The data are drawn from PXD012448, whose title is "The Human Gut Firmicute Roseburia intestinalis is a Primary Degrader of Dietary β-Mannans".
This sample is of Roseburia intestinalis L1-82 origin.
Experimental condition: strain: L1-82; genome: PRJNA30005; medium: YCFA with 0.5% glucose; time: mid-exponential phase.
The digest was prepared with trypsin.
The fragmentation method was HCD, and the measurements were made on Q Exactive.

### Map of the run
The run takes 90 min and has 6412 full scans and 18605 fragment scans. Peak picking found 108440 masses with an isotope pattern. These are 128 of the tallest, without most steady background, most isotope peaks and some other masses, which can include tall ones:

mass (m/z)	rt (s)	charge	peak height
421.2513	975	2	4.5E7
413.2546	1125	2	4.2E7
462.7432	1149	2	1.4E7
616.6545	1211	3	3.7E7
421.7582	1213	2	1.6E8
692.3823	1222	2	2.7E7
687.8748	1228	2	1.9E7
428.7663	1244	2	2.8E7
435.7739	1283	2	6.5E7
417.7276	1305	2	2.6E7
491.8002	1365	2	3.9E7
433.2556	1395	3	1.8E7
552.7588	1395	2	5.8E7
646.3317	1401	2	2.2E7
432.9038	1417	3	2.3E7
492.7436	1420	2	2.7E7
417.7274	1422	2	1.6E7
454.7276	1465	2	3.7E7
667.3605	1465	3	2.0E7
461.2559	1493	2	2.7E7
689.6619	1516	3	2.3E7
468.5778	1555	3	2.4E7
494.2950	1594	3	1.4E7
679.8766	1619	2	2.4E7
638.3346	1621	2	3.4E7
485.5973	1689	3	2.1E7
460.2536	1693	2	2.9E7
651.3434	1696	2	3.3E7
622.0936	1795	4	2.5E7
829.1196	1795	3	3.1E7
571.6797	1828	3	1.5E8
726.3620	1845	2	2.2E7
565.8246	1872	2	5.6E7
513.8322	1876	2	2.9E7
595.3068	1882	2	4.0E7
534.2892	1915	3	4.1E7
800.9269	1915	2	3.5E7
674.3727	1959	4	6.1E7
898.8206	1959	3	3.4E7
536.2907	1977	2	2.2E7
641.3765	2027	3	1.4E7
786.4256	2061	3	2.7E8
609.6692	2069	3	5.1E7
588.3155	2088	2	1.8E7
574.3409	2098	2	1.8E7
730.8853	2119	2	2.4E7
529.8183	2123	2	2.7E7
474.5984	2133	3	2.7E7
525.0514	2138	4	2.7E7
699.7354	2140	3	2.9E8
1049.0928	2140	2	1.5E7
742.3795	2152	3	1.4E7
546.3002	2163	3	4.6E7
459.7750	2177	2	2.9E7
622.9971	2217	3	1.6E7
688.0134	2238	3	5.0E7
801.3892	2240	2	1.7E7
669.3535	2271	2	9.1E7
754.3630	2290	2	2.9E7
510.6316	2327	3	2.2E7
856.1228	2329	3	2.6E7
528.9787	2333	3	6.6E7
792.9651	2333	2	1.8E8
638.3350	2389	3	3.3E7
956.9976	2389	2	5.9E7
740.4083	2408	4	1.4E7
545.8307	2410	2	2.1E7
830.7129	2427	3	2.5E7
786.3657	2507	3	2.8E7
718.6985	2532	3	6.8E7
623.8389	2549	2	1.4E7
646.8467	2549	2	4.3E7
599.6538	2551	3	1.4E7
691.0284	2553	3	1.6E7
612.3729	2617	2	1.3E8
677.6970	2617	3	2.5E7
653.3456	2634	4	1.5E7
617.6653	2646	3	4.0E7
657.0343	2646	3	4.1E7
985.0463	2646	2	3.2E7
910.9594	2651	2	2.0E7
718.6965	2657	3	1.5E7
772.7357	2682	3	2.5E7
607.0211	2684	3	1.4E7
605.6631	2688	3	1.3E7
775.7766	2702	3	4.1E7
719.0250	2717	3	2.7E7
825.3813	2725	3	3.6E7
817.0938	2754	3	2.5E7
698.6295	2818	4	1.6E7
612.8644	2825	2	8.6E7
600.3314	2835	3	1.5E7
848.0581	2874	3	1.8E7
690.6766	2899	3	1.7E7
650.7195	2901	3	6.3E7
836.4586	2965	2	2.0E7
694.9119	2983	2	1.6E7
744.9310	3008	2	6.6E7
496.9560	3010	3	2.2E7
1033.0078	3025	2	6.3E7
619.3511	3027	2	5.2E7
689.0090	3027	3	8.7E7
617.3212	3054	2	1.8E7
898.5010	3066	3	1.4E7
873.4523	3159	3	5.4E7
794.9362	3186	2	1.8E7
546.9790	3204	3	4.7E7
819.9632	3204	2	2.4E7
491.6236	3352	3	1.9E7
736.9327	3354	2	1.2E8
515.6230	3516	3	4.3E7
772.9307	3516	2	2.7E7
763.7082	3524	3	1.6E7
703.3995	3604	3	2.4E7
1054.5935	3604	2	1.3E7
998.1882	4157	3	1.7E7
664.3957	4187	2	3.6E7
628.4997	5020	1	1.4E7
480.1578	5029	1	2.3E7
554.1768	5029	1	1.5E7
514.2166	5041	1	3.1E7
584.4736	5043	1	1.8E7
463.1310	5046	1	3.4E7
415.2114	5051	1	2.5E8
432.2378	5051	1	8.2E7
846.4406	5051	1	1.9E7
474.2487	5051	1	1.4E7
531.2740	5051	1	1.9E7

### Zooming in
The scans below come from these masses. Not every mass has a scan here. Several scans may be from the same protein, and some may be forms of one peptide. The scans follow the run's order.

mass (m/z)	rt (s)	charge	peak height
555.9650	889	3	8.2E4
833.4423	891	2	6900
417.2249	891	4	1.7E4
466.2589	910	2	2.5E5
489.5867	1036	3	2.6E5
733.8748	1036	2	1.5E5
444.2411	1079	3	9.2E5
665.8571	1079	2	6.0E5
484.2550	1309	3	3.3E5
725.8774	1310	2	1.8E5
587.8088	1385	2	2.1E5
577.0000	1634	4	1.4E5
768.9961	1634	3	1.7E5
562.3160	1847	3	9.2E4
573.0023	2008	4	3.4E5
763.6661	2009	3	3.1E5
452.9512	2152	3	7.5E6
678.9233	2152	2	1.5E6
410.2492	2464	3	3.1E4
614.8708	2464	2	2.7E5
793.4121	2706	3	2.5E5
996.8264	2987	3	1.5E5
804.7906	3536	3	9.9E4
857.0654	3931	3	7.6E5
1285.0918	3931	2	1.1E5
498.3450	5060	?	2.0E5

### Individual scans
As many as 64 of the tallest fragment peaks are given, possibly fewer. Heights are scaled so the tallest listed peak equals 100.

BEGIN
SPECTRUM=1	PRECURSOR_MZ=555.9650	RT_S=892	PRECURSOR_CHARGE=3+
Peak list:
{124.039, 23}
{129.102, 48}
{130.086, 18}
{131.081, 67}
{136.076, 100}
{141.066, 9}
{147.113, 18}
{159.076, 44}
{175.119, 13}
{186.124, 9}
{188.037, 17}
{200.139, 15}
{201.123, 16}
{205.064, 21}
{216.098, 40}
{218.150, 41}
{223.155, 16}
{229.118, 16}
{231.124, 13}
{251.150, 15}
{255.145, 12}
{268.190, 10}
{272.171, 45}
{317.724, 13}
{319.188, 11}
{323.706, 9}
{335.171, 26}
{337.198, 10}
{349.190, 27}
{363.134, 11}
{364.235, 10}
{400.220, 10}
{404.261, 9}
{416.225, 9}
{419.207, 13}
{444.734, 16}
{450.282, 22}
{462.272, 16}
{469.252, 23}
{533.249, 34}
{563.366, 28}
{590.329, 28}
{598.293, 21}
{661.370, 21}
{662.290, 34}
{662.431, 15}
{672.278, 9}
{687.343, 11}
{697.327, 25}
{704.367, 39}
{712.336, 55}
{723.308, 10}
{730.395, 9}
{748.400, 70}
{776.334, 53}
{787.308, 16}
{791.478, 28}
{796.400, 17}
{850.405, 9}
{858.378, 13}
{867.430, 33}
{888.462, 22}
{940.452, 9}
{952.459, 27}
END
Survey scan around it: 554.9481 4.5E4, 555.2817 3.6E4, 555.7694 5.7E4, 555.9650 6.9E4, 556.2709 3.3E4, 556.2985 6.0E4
Plausible peptides:
1. AKHIIVEVNENM(ox)PR | high, 99%
Fragment assignments: y1 (175.119) | y2 (272.171) | y3 (419.207) | y4 (533.249) | y5 (662.290) | y6 (776.334) | b2 (200.139) | b3 (337.198) | b4 (450.282) | b5 (563.366) | b6 (662.431) | b7 (791.478) | y2-17 (255.145) | y4-64 (469.252) | y5-64 (598.293) | y6-64 (712.336) | y7-17 (858.378) | y8-64 (940.452) | b3-18 (319.188) | HII internal (364.235)

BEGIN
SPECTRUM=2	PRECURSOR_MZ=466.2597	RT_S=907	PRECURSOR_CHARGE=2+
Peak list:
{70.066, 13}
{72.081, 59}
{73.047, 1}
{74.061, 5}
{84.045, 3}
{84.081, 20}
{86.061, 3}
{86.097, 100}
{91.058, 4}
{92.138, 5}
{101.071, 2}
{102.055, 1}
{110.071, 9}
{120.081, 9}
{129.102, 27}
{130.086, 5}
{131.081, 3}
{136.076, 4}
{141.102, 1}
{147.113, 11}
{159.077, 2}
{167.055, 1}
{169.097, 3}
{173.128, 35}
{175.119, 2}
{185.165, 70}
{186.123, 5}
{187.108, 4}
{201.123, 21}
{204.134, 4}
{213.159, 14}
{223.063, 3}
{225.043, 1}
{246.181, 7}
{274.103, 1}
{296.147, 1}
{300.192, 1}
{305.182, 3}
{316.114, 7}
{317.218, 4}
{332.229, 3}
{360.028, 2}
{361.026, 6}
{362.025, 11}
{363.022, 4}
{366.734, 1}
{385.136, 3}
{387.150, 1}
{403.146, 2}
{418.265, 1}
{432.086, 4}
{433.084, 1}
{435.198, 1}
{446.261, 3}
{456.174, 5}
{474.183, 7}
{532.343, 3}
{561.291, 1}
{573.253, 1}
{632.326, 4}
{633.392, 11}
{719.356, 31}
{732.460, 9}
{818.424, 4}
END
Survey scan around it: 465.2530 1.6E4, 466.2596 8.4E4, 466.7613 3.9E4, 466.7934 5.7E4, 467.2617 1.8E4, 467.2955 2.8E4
Plausible peptides:
1. LVSADEAVK | high, 99%
Fragment assignments: y1 (147.113) | y2 (246.181) | y3 (317.218) | y4 (446.261) | y5 (561.291) | y6 (632.326) | y7 (719.356) | y8 (818.424) | b2 (213.159) | b3 (300.192) | y1-18 (129.102) | y1-17 (130.086) | a2 (185.165) | SA-28 internal (131.081) | SA internal (159.077) | VS-18 internal (169.097) | VS internal (187.108) | SAD internal (274.103) | ADE internal (316.114) | ADEA internal (387.150) | SADE internal (403.146) | Imm-V (72.081) | Imm-E-18 (84.045) | Imm-K-17 (84.081) | Imm-L/I (86.097) | Imm-E (102.055)

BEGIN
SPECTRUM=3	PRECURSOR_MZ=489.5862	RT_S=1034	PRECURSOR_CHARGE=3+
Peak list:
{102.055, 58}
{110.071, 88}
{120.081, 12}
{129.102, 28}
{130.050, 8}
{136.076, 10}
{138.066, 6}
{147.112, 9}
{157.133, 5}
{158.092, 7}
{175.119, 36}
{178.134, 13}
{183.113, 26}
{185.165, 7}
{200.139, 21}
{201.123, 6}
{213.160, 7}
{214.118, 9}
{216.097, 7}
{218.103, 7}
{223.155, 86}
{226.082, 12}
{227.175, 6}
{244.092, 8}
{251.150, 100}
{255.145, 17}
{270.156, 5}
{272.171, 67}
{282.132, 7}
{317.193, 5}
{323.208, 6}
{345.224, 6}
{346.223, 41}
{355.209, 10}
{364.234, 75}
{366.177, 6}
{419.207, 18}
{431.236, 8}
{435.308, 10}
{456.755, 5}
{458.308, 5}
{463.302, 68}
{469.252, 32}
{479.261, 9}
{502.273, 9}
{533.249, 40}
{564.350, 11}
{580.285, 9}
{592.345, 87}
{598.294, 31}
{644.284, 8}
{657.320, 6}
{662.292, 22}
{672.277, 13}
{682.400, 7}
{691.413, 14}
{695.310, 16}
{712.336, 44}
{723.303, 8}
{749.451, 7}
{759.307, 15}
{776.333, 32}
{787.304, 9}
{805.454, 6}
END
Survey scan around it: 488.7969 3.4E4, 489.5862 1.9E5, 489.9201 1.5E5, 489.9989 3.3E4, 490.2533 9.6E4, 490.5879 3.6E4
Against scan 1, this peptide measures about 199.14 Da lighter. Recurring here: scan 1's y1, y2, y3, y4, y5 and y6. Moved by the same mass: that scan's b4 to 251.150 (b2 here), b5 to 364.234 (b3 here), b6 to 463.302 (b4 here), b7 to 592.345 (b5 here).
Plausible peptides:
1. HIIVEVNENM(ox)PR | high, 99%
Fragment assignments: y1 (175.119) | y2 (272.171) | y3 (419.207) | y4 (533.249) | y5 (662.292) | y6 (776.333) | b2 (251.150) | b3 (364.234) | b4 (463.302) | b5 (592.345) | b6 (691.413) | b7 (805.454) | b10^2 (598.294) | y1-17 (158.092) | y2-17 (255.145) | y3-64 (355.209) | y4-64 (469.252) | y5-18 (644.284) | y6-64 (712.336) | y6-17 (759.307) | b3-18 (346.223) | a2 (223.155) | a4 (435.308) | a5 (564.350) | IV-28 internal (185.165) | IV internal (213.160) | VN internal (214.118) | NE-28 internal (216.097) | NE-18 internal (226.082) | II internal (227.175) | NE internal (244.092) | Imm-E (102.055) | Imm-H (110.071)

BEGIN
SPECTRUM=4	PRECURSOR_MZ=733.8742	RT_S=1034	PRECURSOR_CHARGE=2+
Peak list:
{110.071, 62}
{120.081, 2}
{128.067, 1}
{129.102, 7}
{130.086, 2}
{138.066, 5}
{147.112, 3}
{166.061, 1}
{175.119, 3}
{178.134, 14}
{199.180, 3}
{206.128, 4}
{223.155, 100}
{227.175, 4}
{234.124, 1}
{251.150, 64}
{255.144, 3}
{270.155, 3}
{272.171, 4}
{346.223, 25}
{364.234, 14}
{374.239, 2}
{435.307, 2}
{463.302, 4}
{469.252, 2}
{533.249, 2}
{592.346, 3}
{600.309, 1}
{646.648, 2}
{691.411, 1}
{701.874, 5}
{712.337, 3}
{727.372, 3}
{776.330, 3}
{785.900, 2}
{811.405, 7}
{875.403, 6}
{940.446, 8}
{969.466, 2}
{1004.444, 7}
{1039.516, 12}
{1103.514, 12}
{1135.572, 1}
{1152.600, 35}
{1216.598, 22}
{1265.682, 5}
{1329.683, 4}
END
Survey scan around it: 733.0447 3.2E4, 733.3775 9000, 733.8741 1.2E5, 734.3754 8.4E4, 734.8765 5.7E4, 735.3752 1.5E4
The same neutral mass as scan 3, at another charge and at about the same time. The peaks in common include that scan's b3, b4, b5, b6, y1, y2, y4 and y6.
Plausible peptides:
1. HIIVEVNENM(ox)PR | high, 99%
Fragment assignments: y1 (175.119) | y2 (272.171) | y4 (533.249) | y6 (776.330) | y7 (875.403) | y8 (1004.444) | y9 (1103.514) | y10 (1216.598) | y11 (1329.683) | b2 (251.150) | b3 (364.234) | b4 (463.302) | b5 (592.346) | b6 (691.411) | y2-17 (255.144) | y4-64 (469.252) | y6-64 (712.337) | y7-64 (811.405) | y8-64 (940.446) | y9-64 (1039.516) | y10-64 (1152.600) | y11-64 (1265.682) | b3-18 (346.223) | a2 (223.155) | a4 (435.307) | p-64^2 (701.874) | II-28 internal (199.180) | II internal (227.175) | Imm-H (110.071)

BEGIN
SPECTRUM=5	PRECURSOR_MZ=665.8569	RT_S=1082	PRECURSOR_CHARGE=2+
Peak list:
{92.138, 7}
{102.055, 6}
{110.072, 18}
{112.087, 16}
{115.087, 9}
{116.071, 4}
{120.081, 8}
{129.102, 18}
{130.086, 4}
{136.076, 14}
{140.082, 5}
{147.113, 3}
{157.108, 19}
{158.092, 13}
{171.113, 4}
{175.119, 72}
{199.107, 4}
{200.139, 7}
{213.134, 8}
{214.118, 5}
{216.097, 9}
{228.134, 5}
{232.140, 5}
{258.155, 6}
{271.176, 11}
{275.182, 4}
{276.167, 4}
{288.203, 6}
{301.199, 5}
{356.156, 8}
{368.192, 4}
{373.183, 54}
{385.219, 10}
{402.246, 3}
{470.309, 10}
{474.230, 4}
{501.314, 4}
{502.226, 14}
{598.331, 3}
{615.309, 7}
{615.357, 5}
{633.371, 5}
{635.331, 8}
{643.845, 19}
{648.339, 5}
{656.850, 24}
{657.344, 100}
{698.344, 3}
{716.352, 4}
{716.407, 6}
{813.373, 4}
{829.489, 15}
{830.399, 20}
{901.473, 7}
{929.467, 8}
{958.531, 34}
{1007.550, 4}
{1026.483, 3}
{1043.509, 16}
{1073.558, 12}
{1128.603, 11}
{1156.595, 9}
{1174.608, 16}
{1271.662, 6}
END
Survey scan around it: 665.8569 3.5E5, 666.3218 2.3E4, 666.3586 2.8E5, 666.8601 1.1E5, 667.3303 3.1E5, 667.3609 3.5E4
Plausible peptides:
1. RTDELTNVNLR | high, 99%
Fragment assignments: y1 (175.119) | y2 (288.203) | y3 (402.246) | y4 (501.314) | y5 (615.357) | y6 (716.407) | y7 (829.489) | y8 (958.531) | y9 (1073.558) | y10 (1174.608) | b2 (258.155) | b3 (373.183) | b4 (502.226) | b5 (615.309) | b6 (716.352) | b7 (830.399) | b8 (929.467) | b9 (1043.509) | b10 (1156.595) | y1-18 (157.108) | y1-17 (158.092) | y2-17 (271.176) | y3-17 (385.219) | y5-17 (598.331) | b3-17 (356.156) | b6-18 (698.344) | b7-17 (813.373) | b9-17 (1026.483) | a4 (474.230) | a8 (901.473) | a10 (1128.603) | p-18^2 (656.850) | p-17^2 (657.344) | NL-28 internal (200.139) | NV internal (214.118) | TN internal (216.097) | NL internal (228.134) | Imm-E (102.055) | Imm-R-17 (112.087)

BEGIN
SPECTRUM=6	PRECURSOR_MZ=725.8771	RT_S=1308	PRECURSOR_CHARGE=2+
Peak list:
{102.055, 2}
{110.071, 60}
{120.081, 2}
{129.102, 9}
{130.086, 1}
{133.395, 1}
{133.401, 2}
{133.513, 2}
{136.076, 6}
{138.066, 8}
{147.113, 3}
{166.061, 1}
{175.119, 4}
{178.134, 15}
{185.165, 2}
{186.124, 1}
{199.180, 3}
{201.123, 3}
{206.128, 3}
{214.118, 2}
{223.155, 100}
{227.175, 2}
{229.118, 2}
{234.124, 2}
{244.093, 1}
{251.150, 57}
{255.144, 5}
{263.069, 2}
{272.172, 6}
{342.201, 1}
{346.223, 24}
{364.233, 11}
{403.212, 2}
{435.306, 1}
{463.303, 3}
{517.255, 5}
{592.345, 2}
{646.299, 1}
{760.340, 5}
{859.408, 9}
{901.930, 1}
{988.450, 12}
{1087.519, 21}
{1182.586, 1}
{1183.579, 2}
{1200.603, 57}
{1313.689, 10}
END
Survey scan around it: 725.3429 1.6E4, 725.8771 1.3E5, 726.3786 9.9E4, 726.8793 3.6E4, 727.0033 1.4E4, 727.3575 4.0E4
Against scan 4, this peptide measures about 15.99 Da lighter. Recurring here: scan 4's b2, b3, b4, b5, y1 and y2. Shifted by that mass: scan 4's y4 to 517.255, y6 to 760.340, y7 to 859.408, y8 to 988.450, y9 to 1087.519.
Plausible peptides:
1. HIIVEVNENMPR | high, 99%
Fragment assignments: y1 (175.119) | y2 (272.172) | y3 (403.212) | y4 (517.255) | y5 (646.299) | y6 (760.340) | y7 (859.408) | y8 (988.450) | y9 (1087.519) | y10 (1200.603) | y11 (1313.689) | b2 (251.150) | b3 (364.233) | b4 (463.303) | b5 (592.345) | y2-17 (255.144) | y10-18 (1182.586) | y10-17 (1183.579) | b3-18 (346.223) | a2 (223.155) | a4 (435.306) | VN-28 internal (186.124) | II-28 internal (199.180) | VE-28 internal (201.123) | VN internal (214.118) | II internal (227.175) | VE internal (229.118) | NE internal (244.093) | IVE internal (342.201) | Imm-E (102.055) | Imm-H (110.071)

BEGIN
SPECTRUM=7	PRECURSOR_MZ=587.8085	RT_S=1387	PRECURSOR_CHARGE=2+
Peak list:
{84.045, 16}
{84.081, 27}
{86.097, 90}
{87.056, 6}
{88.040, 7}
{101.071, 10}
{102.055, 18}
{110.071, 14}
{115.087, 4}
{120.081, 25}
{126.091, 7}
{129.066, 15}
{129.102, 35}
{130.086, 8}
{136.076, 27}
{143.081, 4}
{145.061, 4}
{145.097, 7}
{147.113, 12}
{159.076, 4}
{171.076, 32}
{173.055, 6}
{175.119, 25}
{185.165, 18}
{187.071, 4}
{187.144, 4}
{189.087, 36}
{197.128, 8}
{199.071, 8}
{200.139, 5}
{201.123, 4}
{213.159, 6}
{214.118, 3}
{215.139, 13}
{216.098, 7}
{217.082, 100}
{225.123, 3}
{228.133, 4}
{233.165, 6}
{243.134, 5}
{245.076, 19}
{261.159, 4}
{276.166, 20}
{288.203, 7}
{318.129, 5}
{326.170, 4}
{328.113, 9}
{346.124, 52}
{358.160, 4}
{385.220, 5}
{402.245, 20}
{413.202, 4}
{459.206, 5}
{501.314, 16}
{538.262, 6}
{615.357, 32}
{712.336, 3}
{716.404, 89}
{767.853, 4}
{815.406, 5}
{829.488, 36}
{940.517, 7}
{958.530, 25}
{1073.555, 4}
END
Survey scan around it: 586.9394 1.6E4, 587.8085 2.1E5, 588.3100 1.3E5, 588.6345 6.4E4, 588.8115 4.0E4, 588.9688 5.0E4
Against scan 5, this peptide measures about 156.10 Da lighter. Shared peaks include that scan's y2, y3, y4, y5, y6, y7, y8 and y9. Moved by the same mass: scan 5's b3 to 217.082 (b2 here), b4 to 346.124 (b3 here), b5 to 459.206 (b4 here).
Plausible peptides:
1. TDELTNVNLR | high, 99%
Fragment assignments: y1 (175.119) | y2 (288.203) | y3 (402.245) | y4 (501.314) | y5 (615.357) | y6 (716.404) | y7 (829.488) | y8 (958.530) | y9 (1073.555) | b2 (217.082) | b3 (346.124) | b4 (459.206) | y3-17 (385.220) | y8-18 (940.517) | b2-18 (199.071) | b3-18 (328.113) | a2 (189.087) | a3 (318.129) | LT-28 internal (187.144) | LT-18 internal (197.128) | NL-28 internal (200.139) | NV internal (214.118) | LT internal (215.139) | TN internal (216.098) | EL-18 internal (225.123) | NL internal (228.133) | EL internal (243.134) | DE internal (245.076) | DEL internal (358.160) | Imm-E-18 (84.045) | Imm-L/I (86.097) | Imm-N (87.056) | Imm-D (88.040) | Imm-E (102.055)

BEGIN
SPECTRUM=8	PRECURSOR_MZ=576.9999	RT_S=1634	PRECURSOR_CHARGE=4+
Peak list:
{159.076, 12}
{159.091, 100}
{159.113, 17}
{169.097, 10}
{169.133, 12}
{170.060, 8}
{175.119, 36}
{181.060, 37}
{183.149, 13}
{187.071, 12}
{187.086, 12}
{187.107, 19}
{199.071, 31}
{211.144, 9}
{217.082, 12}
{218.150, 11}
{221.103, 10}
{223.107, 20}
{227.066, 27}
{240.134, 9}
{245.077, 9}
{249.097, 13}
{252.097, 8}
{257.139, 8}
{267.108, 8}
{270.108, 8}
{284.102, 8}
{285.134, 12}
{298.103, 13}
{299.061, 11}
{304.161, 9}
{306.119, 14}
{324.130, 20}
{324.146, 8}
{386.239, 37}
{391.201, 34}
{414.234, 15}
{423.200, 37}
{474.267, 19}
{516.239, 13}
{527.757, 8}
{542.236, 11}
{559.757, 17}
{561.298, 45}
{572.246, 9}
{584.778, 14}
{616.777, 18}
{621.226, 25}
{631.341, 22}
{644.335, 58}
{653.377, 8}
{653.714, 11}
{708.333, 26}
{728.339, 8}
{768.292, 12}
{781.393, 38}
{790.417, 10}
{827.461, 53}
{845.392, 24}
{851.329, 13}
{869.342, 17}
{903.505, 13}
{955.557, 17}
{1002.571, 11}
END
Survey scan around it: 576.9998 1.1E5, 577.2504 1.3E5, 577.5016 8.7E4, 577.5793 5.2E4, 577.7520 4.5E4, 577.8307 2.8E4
Plausible peptides:
1. EDAGEHFTWNSWHM(ox)SGIER | high, 99%
Fragment assignments: y1 (175.119) | y2 (304.161) | y4 (474.267) | y5 (561.298) | y6 (708.333) | y7 (845.392) | y7^2 (423.200) | y8^2 (516.239) | y9^2 (559.757) | y10^2 (616.777) | b2 (245.077) | y6-64 (644.335) | y7-64 (781.393) | y7-64^2 (391.201) | y9-64^2 (527.757) | y10-64^2 (584.778) | b2-18 (227.066) | b3-18 (298.103) | b6-18 (621.226) | b7-18 (768.292) | b8-18 (869.342) | a2 (217.082) | GEH-18 internal (306.119) | GEH internal (324.130) | Imm-W (159.091)
Apparently also in the isolation window: VSYPINHITNIVKPVSSAPAAK, charge 4, m/z 577.33; its peaks: b2 (187.107) | y2 (218.150) | y4 (386.239) | y7 (631.341) | y9 (827.461) | y10 (955.557)

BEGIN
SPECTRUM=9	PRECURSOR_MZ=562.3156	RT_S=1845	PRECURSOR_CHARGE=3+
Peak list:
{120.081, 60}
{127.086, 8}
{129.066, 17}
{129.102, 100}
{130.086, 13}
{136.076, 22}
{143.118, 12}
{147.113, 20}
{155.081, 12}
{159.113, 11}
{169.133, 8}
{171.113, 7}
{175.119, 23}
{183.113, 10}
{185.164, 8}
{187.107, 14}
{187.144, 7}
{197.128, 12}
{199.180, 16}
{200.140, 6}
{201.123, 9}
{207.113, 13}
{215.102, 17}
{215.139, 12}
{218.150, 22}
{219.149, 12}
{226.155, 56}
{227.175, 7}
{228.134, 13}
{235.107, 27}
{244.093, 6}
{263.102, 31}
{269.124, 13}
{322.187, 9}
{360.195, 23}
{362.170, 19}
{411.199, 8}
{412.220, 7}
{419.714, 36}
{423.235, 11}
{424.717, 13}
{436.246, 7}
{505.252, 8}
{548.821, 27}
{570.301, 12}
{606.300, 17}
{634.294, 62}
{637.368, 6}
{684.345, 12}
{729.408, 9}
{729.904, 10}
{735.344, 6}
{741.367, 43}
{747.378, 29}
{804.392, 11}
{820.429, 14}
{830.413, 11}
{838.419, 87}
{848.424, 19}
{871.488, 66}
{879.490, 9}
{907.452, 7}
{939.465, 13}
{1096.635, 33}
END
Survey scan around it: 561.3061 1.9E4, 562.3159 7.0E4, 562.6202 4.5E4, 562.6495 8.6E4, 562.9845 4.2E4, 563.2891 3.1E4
Plausible peptides:
1. GAVDFVPKPTNVIEAK | fairly high, 90%
Fragment assignments: y1 (147.113) | y2 (218.150) | y8 (871.488) | y8^2 (436.246) | y10 (1096.635) | y10^2 (548.821) | y13^2 (729.408) | b2 (129.066) | b3 (228.134) | y1-18 (129.102) | y1-17 (130.086) | y2-17 (201.123) | a3 (200.140) | VDF internal (362.170) | PTNV internal (412.220) | PKPTNV internal (637.368) | Imm-F (120.081) | y13^2 13C (729.904)
Apparently also in the isolation window: SFRNEITPGNFTFR, charge 3, m/z 562.62; its peaks: y1 (175.119) | b2 (235.107) | y2 (322.187) | y3 (423.235) | b4 (505.252) | y4 (570.301) | b5 (634.294) | y5 (684.345) | y6 (741.367) | b6 (747.378) | y7 (838.419) | b7 (848.424) | y8 (939.465)

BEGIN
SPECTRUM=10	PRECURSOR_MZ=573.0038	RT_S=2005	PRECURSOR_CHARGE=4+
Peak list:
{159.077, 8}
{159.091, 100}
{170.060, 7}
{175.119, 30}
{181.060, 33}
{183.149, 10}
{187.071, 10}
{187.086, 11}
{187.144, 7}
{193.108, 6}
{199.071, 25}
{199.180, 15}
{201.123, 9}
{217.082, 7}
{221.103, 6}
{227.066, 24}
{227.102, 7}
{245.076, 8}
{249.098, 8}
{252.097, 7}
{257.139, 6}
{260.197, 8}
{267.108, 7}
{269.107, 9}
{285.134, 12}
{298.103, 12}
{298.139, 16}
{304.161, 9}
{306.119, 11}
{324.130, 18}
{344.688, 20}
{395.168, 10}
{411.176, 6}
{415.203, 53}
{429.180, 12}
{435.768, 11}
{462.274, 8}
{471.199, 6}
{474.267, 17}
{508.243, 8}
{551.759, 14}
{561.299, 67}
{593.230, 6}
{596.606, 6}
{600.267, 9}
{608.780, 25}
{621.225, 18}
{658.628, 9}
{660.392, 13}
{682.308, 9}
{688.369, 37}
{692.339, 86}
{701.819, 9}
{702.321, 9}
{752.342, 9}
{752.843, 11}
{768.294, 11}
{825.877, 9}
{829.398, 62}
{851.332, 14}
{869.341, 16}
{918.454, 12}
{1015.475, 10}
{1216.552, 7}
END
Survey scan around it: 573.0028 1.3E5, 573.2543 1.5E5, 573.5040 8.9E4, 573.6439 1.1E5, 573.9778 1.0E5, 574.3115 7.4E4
Against scan 8, this peptide measures about 15.98 Da lighter. The peaks in common include that scan's b2, y1, y2, y4 and y5. Moved by the same mass, divided by the ion's charge: that scan's y6 to 692.339, y7 to 829.398, y7^2 to 415.203, y8^2 to 508.243, y9^2 to 551.759.
Plausible peptides:
1. EDAGEHFTWNSWHMSGIER | high, 99%
Fragment assignments: y1 (175.119) | y2 (304.161) | y4 (474.267) | y5 (561.299) | y6 (692.339) | y7 (829.398) | y7^2 (415.203) | y8 (1015.475) | y8^2 (508.243) | y9^2 (551.759) | y10 (1216.552) | y10^2 (608.780) | y11^2 (701.819) | y12^2 (752.342) | y13^2 (825.877) | y14^3 (596.606) | y16^3 (658.628) | y17^3 (682.308) | b2 (245.076) | y10-17^2 (600.267) | b2-18 (227.066) | b3-18 (298.103) | b6-18 (621.225) | b7-18 (768.294) | b8-18 (869.341) | a2 (217.082) | DA-28 internal (159.077) | DA internal (187.071) | EH-18 internal (249.098) | HF-28 internal (257.139) | EH internal (267.108) | HM internal (269.107) | HF internal (285.134) | GEH-18 internal (306.119) | GEH internal (324.130) | AGEH internal (395.168) | SWH internal (411.176) | GEHF internal (471.199) | Imm-W (159.091) | y11^2 13C (702.321) | y12^2 13C (752.843)

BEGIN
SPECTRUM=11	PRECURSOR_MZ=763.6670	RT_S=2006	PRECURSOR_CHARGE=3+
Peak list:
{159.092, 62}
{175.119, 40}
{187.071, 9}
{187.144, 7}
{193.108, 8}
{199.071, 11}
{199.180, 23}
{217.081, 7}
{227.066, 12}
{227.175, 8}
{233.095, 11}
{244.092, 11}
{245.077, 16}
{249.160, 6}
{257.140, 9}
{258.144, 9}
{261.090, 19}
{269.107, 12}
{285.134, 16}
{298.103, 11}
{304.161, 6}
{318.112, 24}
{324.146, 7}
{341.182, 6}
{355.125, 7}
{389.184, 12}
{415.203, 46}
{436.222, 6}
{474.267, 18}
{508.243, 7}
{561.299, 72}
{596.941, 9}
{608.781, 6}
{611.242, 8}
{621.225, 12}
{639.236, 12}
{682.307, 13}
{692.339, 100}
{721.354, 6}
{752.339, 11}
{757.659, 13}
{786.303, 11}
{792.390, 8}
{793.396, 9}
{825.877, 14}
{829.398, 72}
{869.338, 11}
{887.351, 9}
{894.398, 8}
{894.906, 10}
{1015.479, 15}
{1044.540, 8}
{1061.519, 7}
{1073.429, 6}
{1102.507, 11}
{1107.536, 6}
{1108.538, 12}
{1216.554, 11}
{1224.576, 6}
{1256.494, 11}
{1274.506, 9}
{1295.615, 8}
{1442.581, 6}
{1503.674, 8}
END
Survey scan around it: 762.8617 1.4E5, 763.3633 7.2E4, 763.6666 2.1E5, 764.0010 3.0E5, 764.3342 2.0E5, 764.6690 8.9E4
Same neutral mass as scan 10, in a different charge state and at about the same time. The peaks in common include scan 10's y7^2, y8, y8^2, y10, y10^2, y12^2, y13^2 and y17^3.
Plausible peptides:
1. EDAGEHFTWNSWHMSGIER | high, 99%
Fragment assignments: y1 (175.119) | y2 (304.161) | y4 (474.267) | y5 (561.299) | y6 (692.339) | y7 (829.398) | y7^2 (415.203) | y8 (1015.479) | y8^2 (508.243) | y9 (1102.507) | y10 (1216.554) | y10^2 (608.781) | y12 (1503.674) | y12^2 (752.339) | y13^2 (825.877) | y14^2 (894.398) | y17^3 (682.307) | b2 (245.077) | b6 (639.236) | b7 (786.303) | b8 (887.351) | b9 (1073.429) | b11 (1274.506) | b2-18 (227.066) | b3-18 (298.103) | b4-18 (355.125) | b6-18 (621.225) | b8-18 (869.338) | b11-18 (1256.494) | b12-18 (1442.581) | a2 (217.081) | a6 (611.242) | p-18^3 (757.659) | DA internal (187.071) | DAG internal (244.092) | HF-28 internal (257.140) | SGI internal (258.144) | HM internal (269.107) | HF internal (285.134) | WH internal (324.146) | MSGI internal (389.184) | Imm-W (159.092) | y14^2 13C (894.906)
Apparently also in the isolation window: MEGVSDIAGIDAAM(ox)K, charge 2, m/z 762.36; its peaks: b2 (261.090) | b3 (318.112) | y4 (436.222) | y7 (721.354) | y8 (792.390) | y11 (1107.536)

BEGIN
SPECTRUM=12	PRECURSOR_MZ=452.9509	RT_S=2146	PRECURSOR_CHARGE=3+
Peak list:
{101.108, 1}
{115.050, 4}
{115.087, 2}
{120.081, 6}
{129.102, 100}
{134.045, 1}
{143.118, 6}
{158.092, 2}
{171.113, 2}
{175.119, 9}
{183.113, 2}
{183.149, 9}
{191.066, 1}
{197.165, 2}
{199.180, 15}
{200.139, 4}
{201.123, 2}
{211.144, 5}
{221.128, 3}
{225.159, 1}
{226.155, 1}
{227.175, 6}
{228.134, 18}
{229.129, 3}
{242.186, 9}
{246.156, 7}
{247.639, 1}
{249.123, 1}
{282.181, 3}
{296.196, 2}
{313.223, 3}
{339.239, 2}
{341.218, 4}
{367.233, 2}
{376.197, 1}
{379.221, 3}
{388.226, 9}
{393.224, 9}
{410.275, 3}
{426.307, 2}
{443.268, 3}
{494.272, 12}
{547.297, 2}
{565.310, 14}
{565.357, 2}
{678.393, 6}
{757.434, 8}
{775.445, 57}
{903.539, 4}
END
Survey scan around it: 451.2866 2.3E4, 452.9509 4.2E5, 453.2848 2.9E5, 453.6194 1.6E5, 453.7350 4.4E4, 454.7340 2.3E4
Plausible peptides:
1. GGILLKPLATFAR | high, 99%
Fragment assignments: y1 (175.119) | y2 (246.156) | y3 (393.224) | y4 (494.272) | y4^2 (247.639) | y5 (565.310) | y6 (678.393) | y7 (775.445) | y7^2 (388.226) | y8 (903.539) | y10^2 (565.357) | b2 (115.050) | b3 (228.134) | b4 (341.218) | y1-17 (158.092) | y2-17 (229.129) | y3-17 (376.197) | y5-18 (547.297) | y7-18 (757.434) | y7-18^2 (379.221) | y8-18^2 (443.268) | a3 (200.139) | a4 (313.223) | GI-28 internal (143.118) | GI internal (171.113) | PL-28 internal (183.149) | IL-28 internal (199.180) | PL internal (211.144) | TF-28 internal (221.128) | KP internal (226.155) | IL internal (227.175) | LK internal (242.186) | TF internal (249.123) | PLA internal (282.181) | LKP internal (339.239) | KPLA internal (410.275) | Imm-K (101.108) | Imm-F (120.081)

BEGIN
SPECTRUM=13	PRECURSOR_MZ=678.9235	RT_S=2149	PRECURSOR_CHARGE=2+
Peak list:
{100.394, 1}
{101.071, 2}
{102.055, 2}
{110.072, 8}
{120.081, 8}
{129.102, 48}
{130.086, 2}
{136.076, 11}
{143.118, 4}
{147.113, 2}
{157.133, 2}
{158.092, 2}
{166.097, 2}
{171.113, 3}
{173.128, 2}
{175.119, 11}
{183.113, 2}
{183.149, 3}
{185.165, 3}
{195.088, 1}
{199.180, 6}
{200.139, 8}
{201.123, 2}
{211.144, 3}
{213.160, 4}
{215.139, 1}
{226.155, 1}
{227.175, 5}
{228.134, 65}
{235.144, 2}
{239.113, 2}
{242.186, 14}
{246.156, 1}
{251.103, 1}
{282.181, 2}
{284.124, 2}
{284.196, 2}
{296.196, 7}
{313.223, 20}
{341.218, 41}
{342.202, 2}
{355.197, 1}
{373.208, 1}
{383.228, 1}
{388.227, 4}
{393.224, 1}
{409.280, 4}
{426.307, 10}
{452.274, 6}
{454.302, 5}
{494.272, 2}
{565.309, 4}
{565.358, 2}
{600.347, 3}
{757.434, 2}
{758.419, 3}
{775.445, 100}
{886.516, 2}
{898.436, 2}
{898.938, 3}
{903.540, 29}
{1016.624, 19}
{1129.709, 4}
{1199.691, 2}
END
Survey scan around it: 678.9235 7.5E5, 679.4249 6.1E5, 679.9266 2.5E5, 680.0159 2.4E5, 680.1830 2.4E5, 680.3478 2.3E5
The same neutral mass as scan 12, at another charge and at about the same time. Shared peaks include that scan's y2, y3, y4, y5, y7, y7^2, y8 and y10^2.
Plausible peptides:
1. GGILLKPLATFAR | high, 99%
Fragment assignments: y1 (175.119) | y2 (246.156) | y3 (393.224) | y4 (494.272) | y5 (565.309) | y7 (775.445) | y7^2 (388.227) | y8 (903.540) | y8^2 (452.274) | y9 (1016.624) | y10 (1129.709) | y10^2 (565.358) | b3 (228.134) | b4 (341.218) | b5 (454.302) | y1-17 (158.092) | y7-18 (757.434) | y7-17 (758.419) | y8-17 (886.516) | a3 (200.139) | a4 (313.223) | a5 (426.307) | GI-28 internal (143.118) | GI internal (171.113) | PL-28 internal (183.149) | IL-28 internal (199.180) | PL internal (211.144) | KP internal (226.155) | IL internal (227.175) | LK internal (242.186) | PLA internal (282.181) | GIL internal (284.196) | PLAT internal (383.228) | Imm-F (120.081)

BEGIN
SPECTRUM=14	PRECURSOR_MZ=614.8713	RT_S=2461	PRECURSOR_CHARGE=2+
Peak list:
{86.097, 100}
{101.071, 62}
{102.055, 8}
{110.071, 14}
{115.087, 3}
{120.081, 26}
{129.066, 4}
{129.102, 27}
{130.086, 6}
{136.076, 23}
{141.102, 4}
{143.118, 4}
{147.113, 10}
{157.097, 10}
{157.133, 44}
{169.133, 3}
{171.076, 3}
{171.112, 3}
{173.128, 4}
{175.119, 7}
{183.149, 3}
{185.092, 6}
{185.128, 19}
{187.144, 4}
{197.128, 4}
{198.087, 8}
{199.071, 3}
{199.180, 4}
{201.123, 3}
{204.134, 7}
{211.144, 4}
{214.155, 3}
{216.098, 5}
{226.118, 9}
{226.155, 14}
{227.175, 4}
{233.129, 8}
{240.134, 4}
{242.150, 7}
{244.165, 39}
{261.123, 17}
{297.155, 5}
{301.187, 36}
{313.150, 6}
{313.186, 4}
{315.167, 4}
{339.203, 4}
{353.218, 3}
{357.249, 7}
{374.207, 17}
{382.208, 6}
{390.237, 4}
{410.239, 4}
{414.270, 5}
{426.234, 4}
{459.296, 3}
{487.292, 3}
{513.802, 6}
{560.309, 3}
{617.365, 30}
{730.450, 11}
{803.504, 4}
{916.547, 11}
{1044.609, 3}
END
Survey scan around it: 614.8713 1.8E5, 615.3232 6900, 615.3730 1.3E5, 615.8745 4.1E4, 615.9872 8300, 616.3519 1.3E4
Plausible peptides:
1. ALQSVIPYLPK | high, 99%
Fragment assignments: y1 (147.113) | y2 (244.165) | y3 (357.249) | y5 (617.365) | y6 (730.450) | y8 (916.547) | y9 (1044.609) | b2 (185.128) | b3 (313.186) | y1-18 (129.102) | y1-17 (130.086) | y2-18 (226.155) | y9-18^2 (513.802) | b4-18 (382.208) | a2 (157.133) | IP-28 internal (183.149) | QS-18 internal (198.087) | IP internal (211.144) | LQ-28 internal (214.155) | QS internal (216.098) | PY-28 internal (233.129) | LQ internal (242.150) | PY internal (261.123) | QSV-18 internal (297.155) | QSV internal (315.167) | IPY internal (374.207) | IPYL internal (487.292) | Imm-L/I (86.097) | Imm-Q (101.071) | Imm-Y (136.076)

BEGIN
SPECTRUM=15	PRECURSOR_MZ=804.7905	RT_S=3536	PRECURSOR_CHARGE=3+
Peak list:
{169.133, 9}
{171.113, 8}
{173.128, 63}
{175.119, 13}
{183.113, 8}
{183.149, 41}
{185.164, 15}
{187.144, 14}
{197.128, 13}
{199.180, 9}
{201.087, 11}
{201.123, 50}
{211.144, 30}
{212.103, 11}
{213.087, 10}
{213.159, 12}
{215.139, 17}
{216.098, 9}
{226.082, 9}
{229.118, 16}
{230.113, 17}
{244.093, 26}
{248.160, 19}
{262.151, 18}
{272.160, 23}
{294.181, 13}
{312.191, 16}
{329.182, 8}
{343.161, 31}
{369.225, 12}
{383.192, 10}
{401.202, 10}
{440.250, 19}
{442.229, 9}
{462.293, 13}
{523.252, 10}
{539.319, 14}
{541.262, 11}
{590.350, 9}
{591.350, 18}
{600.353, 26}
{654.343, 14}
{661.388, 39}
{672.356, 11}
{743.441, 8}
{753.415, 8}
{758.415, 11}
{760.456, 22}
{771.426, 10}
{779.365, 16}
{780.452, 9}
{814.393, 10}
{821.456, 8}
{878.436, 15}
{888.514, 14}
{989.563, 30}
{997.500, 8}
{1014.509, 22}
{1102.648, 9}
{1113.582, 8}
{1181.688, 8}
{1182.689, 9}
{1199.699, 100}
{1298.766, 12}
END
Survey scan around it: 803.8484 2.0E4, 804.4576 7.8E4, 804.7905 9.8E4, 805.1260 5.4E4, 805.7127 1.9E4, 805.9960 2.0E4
Plausible peptides:
1. SIAETGLVNEVVPLTQVAQTITK picked at isotope +1 | high, 99%
Fragment assignments: y2 (248.160) | y4 (462.293) | y5 (590.350) | y6 (661.388) | y7 (760.456) | y8 (888.514) | y9 (989.563) | y10 (1102.648) | y11 (1199.699) | y11^2 (600.353) | y12 (1298.766) | b2 (201.123) | b3 (272.160) | b4 (401.202) | b7 (672.356) | b8 (771.426) | b10 (1014.509) | b11 (1113.582) | y11-18 (1181.688) | y11-18^2 (591.350) | b2-18 (183.113) | b4-18 (383.192) | b6-18 (541.262) | b7-18 (654.343) | b8-18 (753.415) | a2 (173.128) | VP-28 internal (169.133) | GL internal (171.113) | PL-28 internal (183.149) | LV-28 internal (185.164) | LT-28 internal (187.144) | VP internal (197.128) | AE internal (201.087) | PL internal (211.144) | TQ-18 internal (212.103) | LV internal (213.159) | LT internal (215.139) | NE-28 internal (216.098) | NE-18 internal (226.082) | EV internal (229.118) | TQ internal (230.113) | NE internal (244.093) | PLT-18 internal (294.181) | PLT internal (312.191) | TQV internal (329.182) | VNE internal (343.161) | PLTQ internal (440.250) | VNEV internal (442.229) | PLTQV internal (539.319) | y11-18 13C (1182.689)

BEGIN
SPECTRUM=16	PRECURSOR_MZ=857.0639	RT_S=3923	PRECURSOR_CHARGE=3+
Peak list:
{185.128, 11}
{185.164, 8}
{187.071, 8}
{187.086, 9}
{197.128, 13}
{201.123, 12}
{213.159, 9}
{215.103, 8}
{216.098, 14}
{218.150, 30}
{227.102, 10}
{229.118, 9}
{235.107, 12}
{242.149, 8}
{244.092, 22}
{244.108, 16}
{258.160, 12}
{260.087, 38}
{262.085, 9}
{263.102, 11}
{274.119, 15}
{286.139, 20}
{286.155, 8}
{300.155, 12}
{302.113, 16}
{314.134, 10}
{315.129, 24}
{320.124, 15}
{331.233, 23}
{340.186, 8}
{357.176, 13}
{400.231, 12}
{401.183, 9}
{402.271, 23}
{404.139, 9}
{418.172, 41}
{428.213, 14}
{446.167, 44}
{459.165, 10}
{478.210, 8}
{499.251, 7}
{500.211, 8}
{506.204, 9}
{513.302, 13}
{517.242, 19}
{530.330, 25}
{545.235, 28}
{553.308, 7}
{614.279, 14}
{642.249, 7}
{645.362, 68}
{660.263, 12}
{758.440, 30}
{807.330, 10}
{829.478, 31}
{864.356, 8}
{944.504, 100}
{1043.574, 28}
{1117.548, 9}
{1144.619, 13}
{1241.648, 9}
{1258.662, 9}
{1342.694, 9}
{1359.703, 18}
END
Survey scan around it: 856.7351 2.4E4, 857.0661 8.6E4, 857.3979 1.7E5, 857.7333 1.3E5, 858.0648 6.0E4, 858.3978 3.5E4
Plausible peptides:
1. SGDWVDFGWC(cam)TNTVDALDQALAK | high, 99%
Fragment assignments: y2 (218.150) | y3 (331.233) | y4 (402.271) | y5 (530.330) | y6 (645.362) | y7 (758.440) | y8 (829.478) | y9 (944.504) | y10 (1043.574) | y11 (1144.619) | y12 (1258.662) | y13 (1359.703) | b3 (260.087) | b4 (446.167) | b5 (545.235) | b6 (660.263) | b7 (807.330) | b8 (864.356) | y2-17 (201.123) | y5-17 (513.302) | y13-17 (1342.694) | b6-18 (642.249) | a4 (418.172) | a5 (517.242) | AL internal (185.128) | DA internal (187.071) | VD internal (215.103) | TN internal (216.098) | LD internal (229.118) | DF-28 internal (235.107) | DQ internal (244.092) | GW internal (244.108) | WV-28 internal (258.160) | C(cam)T internal (262.085) | DF internal (263.102) | DW-28 internal (274.119) | VDA internal (286.139) | WV internal (286.155) | DAL internal (300.155) | DW internal (302.113) | DQA internal (315.129) | DFG internal (320.124) | LDQ internal (357.176) | DWV internal (401.183) | GWC(cam) internal (404.139) | ALDQ internal (428.213) | DFGW internal (506.204)

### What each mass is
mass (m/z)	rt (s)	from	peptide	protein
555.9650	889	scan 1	AKHIIVEVNENM(ox)PR	Butyryl-CoA:acetate CoA-transferase (C7GB37)
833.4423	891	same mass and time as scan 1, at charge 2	AKHIIVEVNENM(ox)PR	Butyryl-CoA:acetate CoA-transferase (C7GB37)
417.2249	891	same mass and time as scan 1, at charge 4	AKHIIVEVNENM(ox)PR	Butyryl-CoA:acetate CoA-transferase (C7GB37)
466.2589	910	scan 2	LVSADEAVK	Butyryl-CoA:acetate CoA-transferase (C7GB37)
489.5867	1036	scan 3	HIIVEVNENM(ox)PR	Butyryl-CoA:acetate CoA-transferase (C7GB37)
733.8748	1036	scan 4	HIIVEVNENM(ox)PR	Butyryl-CoA:acetate CoA-transferase (C7GB37)
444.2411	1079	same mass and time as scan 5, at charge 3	RTDELTNVNLR	Butyryl-CoA:acetate CoA-transferase (C7GB37)
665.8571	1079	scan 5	RTDELTNVNLR	Butyryl-CoA:acetate CoA-transferase (C7GB37)
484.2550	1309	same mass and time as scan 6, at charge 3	HIIVEVNENMPR	Butyryl-CoA:acetate CoA-transferase (C7GB37)
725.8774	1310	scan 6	HIIVEVNENMPR	Butyryl-CoA:acetate CoA-transferase (C7GB37)
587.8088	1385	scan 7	TDELTNVNLR	Butyryl-CoA:acetate CoA-transferase (C7GB37)
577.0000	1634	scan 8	EDAGEHFTWNSWHM(ox)SGIER	Butyryl-CoA:acetate CoA-transferase (C7GB37)
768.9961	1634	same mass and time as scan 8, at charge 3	EDAGEHFTWNSWHM(ox)SGIER	Butyryl-CoA:acetate CoA-transferase (C7GB37)
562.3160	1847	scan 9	GAVDFVPKPTNVIEAK	cheB
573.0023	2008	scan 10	EDAGEHFTWNSWHMSGIER	Butyryl-CoA:acetate CoA-transferase (C7GB37)
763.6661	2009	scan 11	EDAGEHFTWNSWHMSGIER	Butyryl-CoA:acetate CoA-transferase (C7GB37)
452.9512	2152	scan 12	GGILLKPLATFAR	Butyryl-CoA:acetate CoA-transferase (C7GB37)
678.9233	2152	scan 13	GGILLKPLATFAR	Butyryl-CoA:acetate CoA-transferase (C7GB37)
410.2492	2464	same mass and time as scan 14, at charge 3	ALQSVIPYLPK	cheB
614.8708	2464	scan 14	ALQSVIPYLPK	cheB
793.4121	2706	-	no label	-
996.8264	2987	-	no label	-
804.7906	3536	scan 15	SIAETGLVNEVVPLTQVAQTITK picked at isotope +1	cheB
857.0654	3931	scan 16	SGDWVDFGWC(cam)TNTVDALDQALAK	Butyryl-CoA:acetate CoA-transferase (C7GB37)
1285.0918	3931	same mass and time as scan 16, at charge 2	SGDWVDFGWC(cam)TNTVDALDQALAK	Butyryl-CoA:acetate CoA-transferase (C7GB37)
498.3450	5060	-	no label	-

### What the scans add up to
- Scans 1, 2, 3, 4, 5, 6, 7, 8, 10, 11, 12, 13 and 16: 8 peptides of Butyryl-CoA:acetate CoA-transferase (ROSINTL182_07121, C7GB37). These scans cover residues 22-30, 34-99 and 160-173 of its 458 residues.
- Scans 9, 14 and 15: 3 peptides of Protein-glutamate methylesterase/protein-glutamine glutaminase (cheB, C7GBT5). These scans cover residues 100-115, 176-186 and 327-349 of its 354 residues.